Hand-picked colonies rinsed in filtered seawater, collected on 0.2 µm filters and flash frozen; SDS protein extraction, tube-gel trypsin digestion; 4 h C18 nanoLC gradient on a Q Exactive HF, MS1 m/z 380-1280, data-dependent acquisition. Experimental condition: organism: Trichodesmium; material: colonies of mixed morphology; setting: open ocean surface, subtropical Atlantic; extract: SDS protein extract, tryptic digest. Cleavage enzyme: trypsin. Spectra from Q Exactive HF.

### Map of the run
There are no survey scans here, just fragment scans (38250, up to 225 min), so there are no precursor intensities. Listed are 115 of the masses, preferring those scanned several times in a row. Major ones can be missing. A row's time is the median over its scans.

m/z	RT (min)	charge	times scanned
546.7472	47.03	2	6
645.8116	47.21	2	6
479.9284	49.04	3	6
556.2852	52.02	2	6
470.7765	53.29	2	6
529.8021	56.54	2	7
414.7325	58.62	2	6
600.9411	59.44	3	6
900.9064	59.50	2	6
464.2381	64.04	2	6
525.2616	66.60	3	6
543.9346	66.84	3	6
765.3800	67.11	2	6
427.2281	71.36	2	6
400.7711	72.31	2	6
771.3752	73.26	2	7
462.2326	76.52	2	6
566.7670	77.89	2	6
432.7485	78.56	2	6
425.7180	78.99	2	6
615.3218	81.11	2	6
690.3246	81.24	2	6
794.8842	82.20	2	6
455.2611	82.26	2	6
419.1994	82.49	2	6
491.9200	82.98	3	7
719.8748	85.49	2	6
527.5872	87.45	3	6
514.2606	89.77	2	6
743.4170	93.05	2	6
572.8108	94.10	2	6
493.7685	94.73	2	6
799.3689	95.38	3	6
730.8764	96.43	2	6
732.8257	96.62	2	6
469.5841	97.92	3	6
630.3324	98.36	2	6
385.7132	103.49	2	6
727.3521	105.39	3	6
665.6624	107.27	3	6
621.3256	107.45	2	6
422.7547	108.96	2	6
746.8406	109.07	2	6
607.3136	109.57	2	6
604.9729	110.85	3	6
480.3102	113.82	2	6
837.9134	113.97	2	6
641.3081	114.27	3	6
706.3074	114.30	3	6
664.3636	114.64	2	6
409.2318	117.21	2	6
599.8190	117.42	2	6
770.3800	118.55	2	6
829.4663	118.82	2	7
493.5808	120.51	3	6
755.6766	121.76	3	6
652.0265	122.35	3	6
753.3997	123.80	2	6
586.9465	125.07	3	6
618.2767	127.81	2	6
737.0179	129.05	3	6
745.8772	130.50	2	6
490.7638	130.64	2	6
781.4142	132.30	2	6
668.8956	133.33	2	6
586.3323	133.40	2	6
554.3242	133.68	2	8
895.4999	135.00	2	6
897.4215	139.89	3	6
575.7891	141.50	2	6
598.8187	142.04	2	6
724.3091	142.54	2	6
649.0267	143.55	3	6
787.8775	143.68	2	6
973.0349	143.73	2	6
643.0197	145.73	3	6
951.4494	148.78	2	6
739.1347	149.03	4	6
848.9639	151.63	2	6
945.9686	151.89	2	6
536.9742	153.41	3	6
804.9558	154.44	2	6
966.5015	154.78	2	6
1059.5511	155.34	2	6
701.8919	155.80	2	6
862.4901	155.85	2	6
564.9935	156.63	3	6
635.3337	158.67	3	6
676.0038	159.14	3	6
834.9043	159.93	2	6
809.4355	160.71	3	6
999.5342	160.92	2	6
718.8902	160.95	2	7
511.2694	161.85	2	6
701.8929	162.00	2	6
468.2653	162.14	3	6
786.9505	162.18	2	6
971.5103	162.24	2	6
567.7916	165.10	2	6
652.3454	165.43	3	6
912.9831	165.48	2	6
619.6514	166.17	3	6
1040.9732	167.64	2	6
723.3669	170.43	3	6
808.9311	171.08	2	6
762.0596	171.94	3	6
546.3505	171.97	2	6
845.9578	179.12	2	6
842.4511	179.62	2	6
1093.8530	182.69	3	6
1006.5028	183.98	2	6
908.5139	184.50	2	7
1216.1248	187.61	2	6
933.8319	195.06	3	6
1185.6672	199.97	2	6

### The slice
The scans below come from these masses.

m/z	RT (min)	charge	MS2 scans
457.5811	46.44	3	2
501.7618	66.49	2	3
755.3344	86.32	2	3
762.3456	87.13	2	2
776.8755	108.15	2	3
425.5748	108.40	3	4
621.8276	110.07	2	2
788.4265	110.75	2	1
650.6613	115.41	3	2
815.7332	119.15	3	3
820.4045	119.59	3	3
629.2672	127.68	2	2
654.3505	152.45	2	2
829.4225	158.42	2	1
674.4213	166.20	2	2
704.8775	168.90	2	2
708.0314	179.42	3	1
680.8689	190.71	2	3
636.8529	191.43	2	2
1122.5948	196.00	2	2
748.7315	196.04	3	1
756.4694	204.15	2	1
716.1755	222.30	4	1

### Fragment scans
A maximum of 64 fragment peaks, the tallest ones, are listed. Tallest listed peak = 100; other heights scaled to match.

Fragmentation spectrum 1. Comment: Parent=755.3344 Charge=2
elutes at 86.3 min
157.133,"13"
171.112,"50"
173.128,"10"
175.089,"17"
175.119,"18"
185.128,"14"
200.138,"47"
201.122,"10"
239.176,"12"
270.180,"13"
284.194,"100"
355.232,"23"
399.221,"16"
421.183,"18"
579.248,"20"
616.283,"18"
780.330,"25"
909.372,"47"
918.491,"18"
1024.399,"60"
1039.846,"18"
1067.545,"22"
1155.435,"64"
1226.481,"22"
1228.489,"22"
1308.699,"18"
Ions assigned: y3 +C[Carbamidomethyl]NK at 421.183, y5 +GT at 579.248, y7 +SN at 780.330, y8 +E at 909.372, y9 +D at 1024.399, y10 +M at 1155.435, y11 +A at 1226.481, b2 +GI at 171.112, b3 +L at 284.194, b4 +A at 355.232, internal LA-CO at 157.133, internal LA at 185.128
Leading candidate: GILAMDESNGTC[Carbamidomethyl]NK
Probability correct: 0.99
Alternative assignments: none

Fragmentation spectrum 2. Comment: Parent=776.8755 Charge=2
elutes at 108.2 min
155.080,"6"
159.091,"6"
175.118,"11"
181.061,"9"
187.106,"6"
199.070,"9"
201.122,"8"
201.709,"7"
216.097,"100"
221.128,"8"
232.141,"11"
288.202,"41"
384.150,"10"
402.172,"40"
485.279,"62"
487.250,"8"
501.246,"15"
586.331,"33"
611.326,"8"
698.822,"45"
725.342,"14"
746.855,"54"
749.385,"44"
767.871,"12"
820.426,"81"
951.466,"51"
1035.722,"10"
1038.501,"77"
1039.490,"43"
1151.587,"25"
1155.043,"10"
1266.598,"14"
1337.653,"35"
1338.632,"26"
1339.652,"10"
Ions assigned: y1 +R at 175.118, y2 +G at 232.141, y5 +PGV at 485.279, y6 +T at 586.331, y7 +Y at 749.385, y8 +A at 820.426, y9 +M at 951.466, y10 +S at 1038.501, y11 +L at 1151.587, y12 +D at 1266.598, y13 +A at 1337.653, b2 +SQ at 216.097, b2-NH3 at 199.070, b4-H2O at 384.150, precursor-H2O^2 at 767.871, internal PG at 155.080, internal LS at 201.122
Leading candidate: SQADLSMAYTPGVGR
Probability correct: 0.99
Alternative assignments: none

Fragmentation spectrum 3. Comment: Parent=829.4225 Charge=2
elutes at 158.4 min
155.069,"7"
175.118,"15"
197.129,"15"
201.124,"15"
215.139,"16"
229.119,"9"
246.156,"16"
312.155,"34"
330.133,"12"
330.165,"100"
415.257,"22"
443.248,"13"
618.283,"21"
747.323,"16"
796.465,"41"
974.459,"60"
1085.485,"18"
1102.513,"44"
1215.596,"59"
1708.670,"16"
Ions assigned: y1 +R at 175.118, y2 +A at 246.156, y5 +ENE at 618.283, y6 +E at 747.323, y8 +NL at 974.459, y9 +Q at 1102.513, y10 +L at 1215.596, b2 +IT at 215.139, b3 +D at 330.165, b4 +I at 443.248, y9-NH3 at 1085.485, b2-H2O at 197.129, b3-H2O at 312.155, a4 at 415.257, internal DI-CO at 201.124, internal DI at 229.119
Leading candidate: ITDILQNLEENEAR
Probability correct: 0.99
Alternative assignments: none

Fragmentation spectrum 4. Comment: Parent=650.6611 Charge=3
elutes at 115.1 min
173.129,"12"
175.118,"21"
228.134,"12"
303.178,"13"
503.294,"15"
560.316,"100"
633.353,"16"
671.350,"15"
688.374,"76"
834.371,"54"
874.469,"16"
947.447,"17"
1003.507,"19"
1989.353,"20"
Ions assigned: y1 +R at 175.118, y2 +Q at 303.178, y4 +SI at 503.294, y5 +G at 560.316, y6 +Q at 688.374, y8 +SV at 874.469, y9 +E at 1003.507, b8 at 834.371, b9 +L at 947.447, y6-NH3 at 671.350, internal VQ at 228.134
Leading candidate: GRFPSSSDLESVQGSIQR
Probability correct: 0.90
Alternative assignments: none

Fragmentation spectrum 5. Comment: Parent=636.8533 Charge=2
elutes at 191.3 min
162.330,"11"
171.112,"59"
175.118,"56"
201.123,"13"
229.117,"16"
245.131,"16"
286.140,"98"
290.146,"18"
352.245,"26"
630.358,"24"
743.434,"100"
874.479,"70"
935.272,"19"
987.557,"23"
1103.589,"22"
Ions assigned: y1 +R at 175.118, y2 +D at 290.146, y5 +QVL at 630.358, y6 +L at 743.434, y7 +M at 874.479, y8 +L at 987.557, b2 +GL at 171.112, b3 +D at 286.140, internal LD-CO at 201.123, internal LD at 229.117, internal LM at 245.131
Leading candidate: GLDLMLQVLDR
Probability correct: 0.99
Alternative assignments: none

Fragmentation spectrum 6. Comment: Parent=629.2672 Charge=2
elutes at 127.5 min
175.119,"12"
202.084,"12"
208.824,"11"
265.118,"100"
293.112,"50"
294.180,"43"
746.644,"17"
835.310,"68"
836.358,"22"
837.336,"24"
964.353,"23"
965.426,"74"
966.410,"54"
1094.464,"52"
Ions assigned: y2 +FK at 294.180, y7 at 965.426, y8 +E at 1094.464, b2 +YE at 293.112, b6 at 835.310, b7 +E at 964.353, a2 at 265.118
Leading candidate: YEELYDEFK plus a sodium ion in place of a proton (+21.982 Da), site not determined
Probability correct: 0.90
Alternative assignments: none

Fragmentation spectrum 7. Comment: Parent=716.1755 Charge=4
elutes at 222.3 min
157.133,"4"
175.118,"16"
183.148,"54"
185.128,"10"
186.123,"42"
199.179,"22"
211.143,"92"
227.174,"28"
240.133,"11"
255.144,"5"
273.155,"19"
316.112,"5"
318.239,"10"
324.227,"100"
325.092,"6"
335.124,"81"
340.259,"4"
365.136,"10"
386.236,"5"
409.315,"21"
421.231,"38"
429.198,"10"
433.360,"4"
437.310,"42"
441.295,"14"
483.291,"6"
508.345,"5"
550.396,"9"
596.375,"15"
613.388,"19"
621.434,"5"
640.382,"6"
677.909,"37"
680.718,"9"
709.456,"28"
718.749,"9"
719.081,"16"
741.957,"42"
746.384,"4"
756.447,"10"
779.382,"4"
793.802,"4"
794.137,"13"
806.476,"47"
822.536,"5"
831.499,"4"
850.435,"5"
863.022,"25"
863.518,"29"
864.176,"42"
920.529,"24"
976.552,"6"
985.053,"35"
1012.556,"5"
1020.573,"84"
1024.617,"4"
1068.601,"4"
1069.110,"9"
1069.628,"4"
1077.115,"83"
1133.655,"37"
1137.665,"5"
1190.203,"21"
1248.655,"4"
Ions assigned: y1 +R at 175.118, y11^2 at 613.388, y12^2 +E at 677.909, y13^2 +K at 741.957, y14^2 +E at 806.476, y15^2 +I at 863.022, y16^2 +D at 920.529, y17^2 +E at 985.053, y18^2 +A at 1020.573, y18^3 at 680.718, y19^2 +L at 1077.115, y20^2 +I at 1133.655, y21^2 +L at 1190.203, y21^3 at 793.802, y22^3 +L at 831.499, b3 +SGK at 273.155, b5 +PL at 483.291, b6 +L at 596.375, b7 +I at 709.456, b8 +L at 822.536, y5-NH3 at 640.382, y9-NH3 at 1024.617, y19-NH3^2 at 1068.601, b3-H2O at 255.144, internal LA-CO at 157.133, internal PL-CO at 183.148, internal LA at 185.128, internal GK at 186.123, internal LL-CO at 199.179, internal PL at 211.143, internal LL at 227.174, internal AED at 316.112, internal PLL at 324.227, internal LLI at 340.259, internal LAED at 429.198, internal PLLI at 437.310, internal PLLIL at 550.396, internal PLLILA at 621.434, y15^2 13C at 863.518, y19-NH3^2 13C at 1069.110
Leading candidate: SGKPLLILAEDIEKEALATLVVNRLR
Probability correct: 0.99
Alternative assignments: none

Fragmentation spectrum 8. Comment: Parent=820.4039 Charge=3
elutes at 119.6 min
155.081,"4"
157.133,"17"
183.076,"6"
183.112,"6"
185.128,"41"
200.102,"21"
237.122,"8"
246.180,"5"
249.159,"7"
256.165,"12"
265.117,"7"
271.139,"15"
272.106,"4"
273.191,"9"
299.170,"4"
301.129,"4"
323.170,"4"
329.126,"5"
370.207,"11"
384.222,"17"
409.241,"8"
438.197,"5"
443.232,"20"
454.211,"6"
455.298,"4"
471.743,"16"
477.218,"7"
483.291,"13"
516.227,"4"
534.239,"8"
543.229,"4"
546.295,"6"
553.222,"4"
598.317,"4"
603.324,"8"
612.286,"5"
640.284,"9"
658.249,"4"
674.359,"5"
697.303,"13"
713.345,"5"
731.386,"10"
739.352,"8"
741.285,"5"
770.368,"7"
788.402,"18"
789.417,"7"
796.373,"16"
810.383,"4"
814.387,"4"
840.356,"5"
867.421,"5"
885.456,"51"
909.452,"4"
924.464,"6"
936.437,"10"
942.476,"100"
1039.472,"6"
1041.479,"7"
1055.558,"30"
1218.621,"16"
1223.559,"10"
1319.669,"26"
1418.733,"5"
Ions assigned: y2 +VK at 246.180, y3 +Y at 409.241, y5 +GH at 603.324, y6 +A at 674.359, y7 +G at 731.386, y8 +G at 788.402, y9 +P at 885.456, y9^2 at 443.232, y10 +G at 942.476, y10^2 at 471.743, y11 +I at 1055.558, y12 +Y at 1218.621, y13 +T at 1319.669, y14 +V at 1418.733, b2 +IA at 185.128, b3 +A at 256.165, b4 +Q at 384.222, b5 +V at 483.291, b6 +D at 598.317, b7 +D at 713.345, b8 +G at 770.368, b9 +P at 867.421, b12-H2O at 1223.559, a2 at 157.133, a5 at 455.298, internal GP at 155.081, internal AQ at 200.102, internal TY-CO at 237.122, internal TY at 265.117, internal AAQ at 271.139, internal PC[Propionamide] at 272.106, internal AQV at 299.170, internal HY at 301.129, internal GPC[Propionamide] at 329.126, internal AAQV at 370.207, internal PGGAGH at 477.218
Leading candidate: IAAQVDDGPC[Propionamide]VTYIGPGGAGHYVK
Probability correct: 0.90
Alternative assignments: none

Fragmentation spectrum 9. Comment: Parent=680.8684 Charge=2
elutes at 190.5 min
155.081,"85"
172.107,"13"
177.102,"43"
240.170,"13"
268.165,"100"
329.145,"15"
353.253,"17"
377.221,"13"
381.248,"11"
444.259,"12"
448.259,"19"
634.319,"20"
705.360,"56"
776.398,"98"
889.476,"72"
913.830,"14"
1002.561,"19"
Ions assigned: y3 +MVK at 377.221, y4 +A at 448.259, y6 +AD at 634.319, y7 +A at 705.360, y8 +A at 776.398, y9 +L at 889.476, y10 +I at 1002.561, a2 at 177.102, internal PG at 155.081, internal PGI at 268.165, internal AAAD at 329.145, internal PGIL at 381.248
Leading candidate: GFPGILAAADAMVK
Probability correct: 0.65
Alternative assignments: GFPAVLAAADAMVK 0.35
The fragments do not clearly separate these candidates.

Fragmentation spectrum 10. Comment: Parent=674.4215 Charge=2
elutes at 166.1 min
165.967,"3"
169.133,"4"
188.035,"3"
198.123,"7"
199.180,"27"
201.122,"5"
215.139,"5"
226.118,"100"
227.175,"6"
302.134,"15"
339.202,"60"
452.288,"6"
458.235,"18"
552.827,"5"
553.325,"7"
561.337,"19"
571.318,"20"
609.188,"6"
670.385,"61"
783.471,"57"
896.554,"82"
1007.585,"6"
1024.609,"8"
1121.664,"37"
Ions assigned: y3 +PAD at 302.134, y4 +R at 458.235, y5 +I at 571.318, y6 +V at 670.385, y7 +I at 783.471, y8 +L at 896.554, y9 +Q at 1024.609, y10 +P at 1121.664, y10^2 at 561.337, b2 +LI at 227.175, b4 +PQ at 452.288, y9-NH3 at 1007.585, y10-NH3^2 at 552.827, a2 at 199.180, internal PQ-CO at 198.123, internal PQ at 226.118, internal IPQ at 339.202
Leading candidate: LIPQLIVIRPAD
Probability correct: 0.99
Alternative assignments: none

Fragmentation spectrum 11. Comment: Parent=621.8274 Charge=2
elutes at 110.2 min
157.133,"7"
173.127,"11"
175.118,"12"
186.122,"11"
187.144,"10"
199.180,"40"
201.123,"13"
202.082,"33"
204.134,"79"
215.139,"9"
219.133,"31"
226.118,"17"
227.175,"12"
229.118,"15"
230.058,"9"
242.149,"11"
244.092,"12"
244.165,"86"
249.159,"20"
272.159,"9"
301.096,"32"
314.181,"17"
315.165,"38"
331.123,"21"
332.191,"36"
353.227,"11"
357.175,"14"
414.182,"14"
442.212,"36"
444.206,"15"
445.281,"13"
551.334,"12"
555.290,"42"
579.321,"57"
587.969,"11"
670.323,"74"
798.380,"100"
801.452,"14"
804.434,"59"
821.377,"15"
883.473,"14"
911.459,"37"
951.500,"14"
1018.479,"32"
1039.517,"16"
Ions assigned: y2 +GK at 204.134, y3 +Q at 332.191, y4 +L at 445.281, y7 +IDQ at 801.452, b4 at 442.212, b5 +I at 555.290, b6 +D at 670.323, b7 +Q at 798.380, b8 +L at 911.459, b9 +Q at 1039.517, y2-H2O at 186.122, y3-H2O at 314.181, y3-NH3 at 315.165, a8 at 883.473, internal LI-CO at 199.180, internal ID-CO at 201.123, internal LI at 227.175, internal ID at 229.118, internal QL at 242.149, internal DQ at 244.092, internal IDQ at 357.175
Leading candidate: MQS[Dehydrated]LIDQLQGK
Probability correct: 0.70
Alternative assignments: anything else 0.30

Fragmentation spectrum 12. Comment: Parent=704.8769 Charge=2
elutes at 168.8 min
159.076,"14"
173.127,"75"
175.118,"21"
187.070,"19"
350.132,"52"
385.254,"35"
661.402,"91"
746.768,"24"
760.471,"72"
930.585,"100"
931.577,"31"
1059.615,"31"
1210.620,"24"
Ions assigned: y1 +R at 175.118, y3 +PI at 385.254, y5 +YL at 661.402, y6 +V at 760.471, y8 +GL at 930.585, y9 +E at 1059.615, b2 +GE at 187.070, b3 +Y at 350.132, a2 at 159.076
Leading candidate: GEYEGLVYLPIR
Probability correct: 0.99
Alternative assignments: none

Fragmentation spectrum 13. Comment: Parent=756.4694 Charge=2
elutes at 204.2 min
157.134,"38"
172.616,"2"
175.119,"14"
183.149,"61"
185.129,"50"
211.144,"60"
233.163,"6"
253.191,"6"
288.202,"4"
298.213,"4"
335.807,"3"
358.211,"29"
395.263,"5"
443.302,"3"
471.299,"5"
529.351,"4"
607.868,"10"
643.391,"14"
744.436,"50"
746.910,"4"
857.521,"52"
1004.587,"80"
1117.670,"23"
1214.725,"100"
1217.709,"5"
Ions assigned: y1 +R at 175.119, y2 +L at 288.202, y4 +QL at 529.351, y5 +N at 643.391, y6 +T at 744.436, y7 +L at 857.521, y8 +F at 1004.587, y9 +L at 1117.670, y10 +P at 1214.725, y10^2 at 607.868, b2 +AL at 185.129, b3 +L at 298.213, b4 +P at 395.263, a2 at 157.134, internal LP-CO at 183.149, internal LP at 211.144, internal PLF at 358.211, internal LPLF at 471.299
Leading candidate: ALLPLFLTNQLLR
Probability correct: 0.99
Alternative assignments: none

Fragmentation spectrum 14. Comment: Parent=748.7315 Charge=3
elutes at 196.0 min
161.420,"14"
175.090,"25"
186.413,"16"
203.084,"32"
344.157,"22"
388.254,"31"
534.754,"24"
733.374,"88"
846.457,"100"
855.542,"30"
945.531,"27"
Ions assigned: y4 at 388.254, y7 +TED at 733.374, y8 +I at 846.457, y9 +V at 945.531, b2 +AM at 203.084, a2 at 175.090, internal TGGQ at 344.157
Leading candidate: AMLEDIAVLTGGQVITEDAGLK
Probability correct: 0.60
Alternative assignments: anything else 0.40

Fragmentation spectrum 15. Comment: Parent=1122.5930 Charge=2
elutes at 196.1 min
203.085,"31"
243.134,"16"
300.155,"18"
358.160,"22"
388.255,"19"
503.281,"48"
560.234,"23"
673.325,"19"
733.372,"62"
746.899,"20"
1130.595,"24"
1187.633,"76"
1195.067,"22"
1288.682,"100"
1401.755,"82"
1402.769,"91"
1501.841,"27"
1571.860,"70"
Ions assigned: y4 at 388.255, y5 +D at 503.281, y7 +TE at 733.372, y11 at 1130.595, y12 +G at 1187.633, y13 +T at 1288.682, y14 +L at 1401.755, y16 +AV at 1571.860, b2 +AM at 203.085, b5 +LED at 560.234, b6 +I at 673.325, internal LE at 243.134, internal DIA at 300.155, internal LED at 358.160, y14 13C at 1402.769
Leading candidate: AMLEDIAVLTGGQVITEDAGLK
Probability correct: 0.90
Alternative assignments: none

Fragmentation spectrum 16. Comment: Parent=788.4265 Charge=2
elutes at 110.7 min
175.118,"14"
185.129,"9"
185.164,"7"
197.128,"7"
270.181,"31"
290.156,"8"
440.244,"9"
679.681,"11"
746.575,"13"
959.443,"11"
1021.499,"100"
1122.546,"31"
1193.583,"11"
Ions assigned: y1 +R at 175.118, y10 at 1021.499, y11 +T at 1122.546, y12 +A at 1193.583, b3 +IGV at 270.181, internal IA at 185.129
Leading candidate: IGVIATPATAASNAYR
Probability correct: 0.90
Alternative assignments: none

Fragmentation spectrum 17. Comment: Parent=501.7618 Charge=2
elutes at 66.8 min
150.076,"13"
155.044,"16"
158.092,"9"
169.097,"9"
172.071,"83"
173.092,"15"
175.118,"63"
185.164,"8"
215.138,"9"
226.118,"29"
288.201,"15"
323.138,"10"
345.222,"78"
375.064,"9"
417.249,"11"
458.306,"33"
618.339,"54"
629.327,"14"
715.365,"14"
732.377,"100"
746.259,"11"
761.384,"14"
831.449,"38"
Ions assigned: y1 +R at 175.118, y2 +I at 288.201, y3 +G at 345.222, y4 +I at 458.306, y5 +C[Carbamidomethyl] at 618.339, y6 +N at 732.377, y7 +V at 831.449, b2 +GN at 172.071, y1-NH3 at 158.092, b2-NH3 at 155.044
Leading candidate: GNVNC[Carbamidomethyl]IGIR
Probability correct: 0.99
Alternative assignments: none

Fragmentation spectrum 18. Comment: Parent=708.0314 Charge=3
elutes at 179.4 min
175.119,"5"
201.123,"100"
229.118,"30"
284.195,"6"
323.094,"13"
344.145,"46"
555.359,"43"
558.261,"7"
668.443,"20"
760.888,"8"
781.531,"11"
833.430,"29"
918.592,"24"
Ions assigned: y1 +R at 175.119, y5 at 555.359, y6 +L at 668.443, y7 +I at 781.531, y8 +H at 918.592, y14^2 at 833.430, b2 +DI at 229.118, b3 +D at 344.145, a2 at 201.123, internal IIG at 284.195
Leading candidate: DIDLFSSC[Carbamidomethyl]EHHILPIIGR
Probability correct: 0.40
Alternative assignments: DIDLFSSC[Carbamidomethyl]EHHILPILGR 0.40; DIDIFSSC[Carbamidomethyl]EHHILPIIGR 0.15
The sequence fits with Ile and with Leu.

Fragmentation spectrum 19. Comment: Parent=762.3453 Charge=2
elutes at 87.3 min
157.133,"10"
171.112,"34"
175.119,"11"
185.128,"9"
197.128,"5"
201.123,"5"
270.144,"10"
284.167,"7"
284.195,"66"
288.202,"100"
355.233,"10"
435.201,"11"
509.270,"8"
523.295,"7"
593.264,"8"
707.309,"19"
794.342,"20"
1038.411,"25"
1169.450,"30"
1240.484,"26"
Compared with scan 1, the neutral mass is about 14.02 Da heavier. Recurring here: that scan's b2, b3 and b4. Shifted by that mass: that scan's y3 to 435.201, y5 to 593.264, y7 to 794.342, y9 to 1038.411, y10 to 1169.450.
Ions assigned: y3 +C[Propionamide]NK at 435.201, y5 +GT at 593.264, y6 +N at 707.309, y7 +S at 794.342, y9 +DE at 1038.411, y10 +M at 1169.450, y11 +A at 1240.484, b2 +GI at 171.112, b3 +L at 284.195, b4 +A at 355.233, internal LA-CO at 157.133, internal LA at 185.128
Leading candidate: GILAMDESNGTC[Propionamide]NK
Probability correct: 0.75
Alternative assignments: anything else 0.25

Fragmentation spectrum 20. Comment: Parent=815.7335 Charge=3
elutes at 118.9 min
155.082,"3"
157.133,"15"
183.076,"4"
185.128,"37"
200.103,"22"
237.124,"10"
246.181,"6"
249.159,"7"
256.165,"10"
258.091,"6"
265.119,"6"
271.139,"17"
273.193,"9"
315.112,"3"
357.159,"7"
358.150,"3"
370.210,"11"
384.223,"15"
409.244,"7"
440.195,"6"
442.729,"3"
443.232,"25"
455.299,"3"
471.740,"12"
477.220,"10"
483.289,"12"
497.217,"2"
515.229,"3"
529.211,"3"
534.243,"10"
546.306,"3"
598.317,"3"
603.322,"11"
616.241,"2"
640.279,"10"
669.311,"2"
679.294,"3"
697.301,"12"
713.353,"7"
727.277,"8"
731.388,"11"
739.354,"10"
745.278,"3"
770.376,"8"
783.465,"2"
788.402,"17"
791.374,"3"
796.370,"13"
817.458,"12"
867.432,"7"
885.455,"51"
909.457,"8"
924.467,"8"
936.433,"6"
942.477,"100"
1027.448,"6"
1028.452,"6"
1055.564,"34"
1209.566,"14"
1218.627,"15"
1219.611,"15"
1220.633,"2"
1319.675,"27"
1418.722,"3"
Against scan 8, the neutral mass is about 14.01 Da lighter. Shared peaks include scan 8's y9, y9^2, y10, y10^2, y11, y12, y13 and y14.
Ions assigned: y2 +VK at 246.181, y3 +Y at 409.244, y4 +H at 546.306, y5 +G at 603.322, y7 +GA at 731.388, y8 +G at 788.402, y9 +P at 885.455, y9^2 at 443.232, y10 +G at 942.477, y10^2 at 471.740, y11 +I at 1055.564, y12 +Y at 1218.627, y13 +T at 1319.675, y14 +V at 1418.722, b2 +IA at 185.128, b3 +A at 256.165, b4 +Q at 384.223, b5 +V at 483.289, b6 +D at 598.317, b7 +D at 713.353, b8 +G at 770.376, b9 +P at 867.432, b10 +C[Carbamidomethyl] at 1027.448, b12-H2O at 1209.566, a2 at 157.133, a5 at 455.299, internal GP at 155.082, internal AQ at 200.103, internal TY-CO at 237.124, internal PC[Carbamidomethyl] at 258.091, internal TY at 265.119, internal AAQ at 271.139, internal GPC[Carbamidomethyl] at 315.112, internal PC[Carbamidomethyl]V at 357.159, internal GHY at 358.150, internal AAQV at 370.210, internal PGGAGH at 477.220, b10 13C at 1028.452
Leading candidate: IAAQVDDGPC[Carbamidomethyl]VTYIGPGGAGHYVK
Probability correct: 0.99
Alternative assignments: none

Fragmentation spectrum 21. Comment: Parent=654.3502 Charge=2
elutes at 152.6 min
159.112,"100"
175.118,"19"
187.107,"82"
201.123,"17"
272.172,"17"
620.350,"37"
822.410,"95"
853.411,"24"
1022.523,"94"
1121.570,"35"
Ions assigned: y1 +R at 175.118, y5 at 620.350, y7 +SD at 822.410, y9 +SL at 1022.523, b2 +SV at 187.107, a2 at 159.112, internal SL at 201.123
Leading candidate: SVVSLSDQFLGR
Probability correct: 0.90
Alternative assignments: none

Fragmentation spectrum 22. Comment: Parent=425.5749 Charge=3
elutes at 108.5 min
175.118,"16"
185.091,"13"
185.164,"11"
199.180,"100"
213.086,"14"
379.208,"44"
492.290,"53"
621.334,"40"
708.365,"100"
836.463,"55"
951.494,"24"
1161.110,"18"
Ions assigned: y1 +R at 175.118, y3 +GF at 379.208, y4 +L at 492.290, y5 +E at 621.334, y6 +S at 708.365, y7 +K at 836.463, y8 +D at 951.494, a2 at 199.180, internal PD-CO at 185.091, internal PD at 213.086
Leading candidate: LIPDKSELGFR
Probability correct: 0.99
Alternative assignments: none

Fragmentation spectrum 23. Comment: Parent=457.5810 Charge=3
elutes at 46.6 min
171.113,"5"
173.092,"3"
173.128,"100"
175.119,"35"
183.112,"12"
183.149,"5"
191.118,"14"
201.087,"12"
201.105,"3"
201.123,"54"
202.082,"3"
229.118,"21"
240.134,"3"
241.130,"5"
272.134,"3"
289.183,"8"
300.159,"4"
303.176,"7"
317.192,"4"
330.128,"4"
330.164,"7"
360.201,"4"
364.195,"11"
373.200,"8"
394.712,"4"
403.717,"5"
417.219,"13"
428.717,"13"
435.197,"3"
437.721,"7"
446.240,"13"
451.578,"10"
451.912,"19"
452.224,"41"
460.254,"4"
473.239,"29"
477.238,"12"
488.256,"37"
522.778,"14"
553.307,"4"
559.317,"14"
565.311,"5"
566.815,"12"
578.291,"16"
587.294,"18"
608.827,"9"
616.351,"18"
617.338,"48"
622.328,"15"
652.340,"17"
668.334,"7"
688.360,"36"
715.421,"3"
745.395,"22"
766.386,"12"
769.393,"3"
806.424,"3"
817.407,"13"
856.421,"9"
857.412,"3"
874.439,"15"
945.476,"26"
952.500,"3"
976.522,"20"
Ions assigned: y1 +R at 175.119, y3 +YN at 452.224, y4 +I at 565.311, y5 +S at 652.340, y6 +N at 766.386, y8 +PI at 976.522, y9^2 +R at 566.815, y10^2 +T at 617.338, b5^2 at 303.176, b6^2 +N at 360.201, b7 +S at 806.424, b7^2 at 403.717, b8^2 +I at 460.254, y2-NH3 at 272.134, y3-NH3 at 435.197, y10-NH3^2 at 608.827, b7-H2O^2 at 394.712, precursor-H2O^3 at 451.578
Leading candidate: HTRPINSIYNR
Probability correct: 0.99
Alternative assignments: none

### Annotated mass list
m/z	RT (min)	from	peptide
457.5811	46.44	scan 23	HTRPINSIYNR
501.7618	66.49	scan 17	GNVNC[Carbamidomethyl]IGIR
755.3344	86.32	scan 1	GILAMDESNGTC[Carbamidomethyl]NK
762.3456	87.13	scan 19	GILAMDESNGTC[Propionamide]NK (uncertain)
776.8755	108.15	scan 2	SQADLSMAYTPGVGR
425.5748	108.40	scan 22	LIPDKSELGFR
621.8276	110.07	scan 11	MQS[Dehydrated]LIDQLQGK (uncertain)
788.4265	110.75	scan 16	IGVIATPATAASNAYR
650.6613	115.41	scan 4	GRFPSSSDLESVQGSIQR
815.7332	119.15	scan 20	IAAQVDDGPC[Carbamidomethyl]VTYIGPGGAGHYVK
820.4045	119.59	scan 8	IAAQVDDGPC[Propionamide]VTYIGPGGAGHYVK
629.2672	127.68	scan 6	YEELYDEFK, carrying a sodium ion in place of a proton (+21.982 Da) at an undetermined site
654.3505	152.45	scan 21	SVVSLSDQFLGR
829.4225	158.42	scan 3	ITDILQNLEENEAR
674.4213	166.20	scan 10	LIPQLIVIRPAD
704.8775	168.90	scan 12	GEYEGLVYLPIR
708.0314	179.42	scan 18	DIDLFSSC[Carbamidomethyl]EHHILPIIGR (I or L uncertain)
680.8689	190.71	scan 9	GFPGILAAADAMVK (uncertain)
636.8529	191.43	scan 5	GLDLMLQVLDR
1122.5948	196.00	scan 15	AMLEDIAVLTGGQVITEDAGLK
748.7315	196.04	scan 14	AMLEDIAVLTGGQVITEDAGLK (uncertain)
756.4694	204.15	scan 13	ALLPLFLTNQLLR
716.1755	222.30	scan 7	SGKPLLILAEDIEKEALATLVVNRLR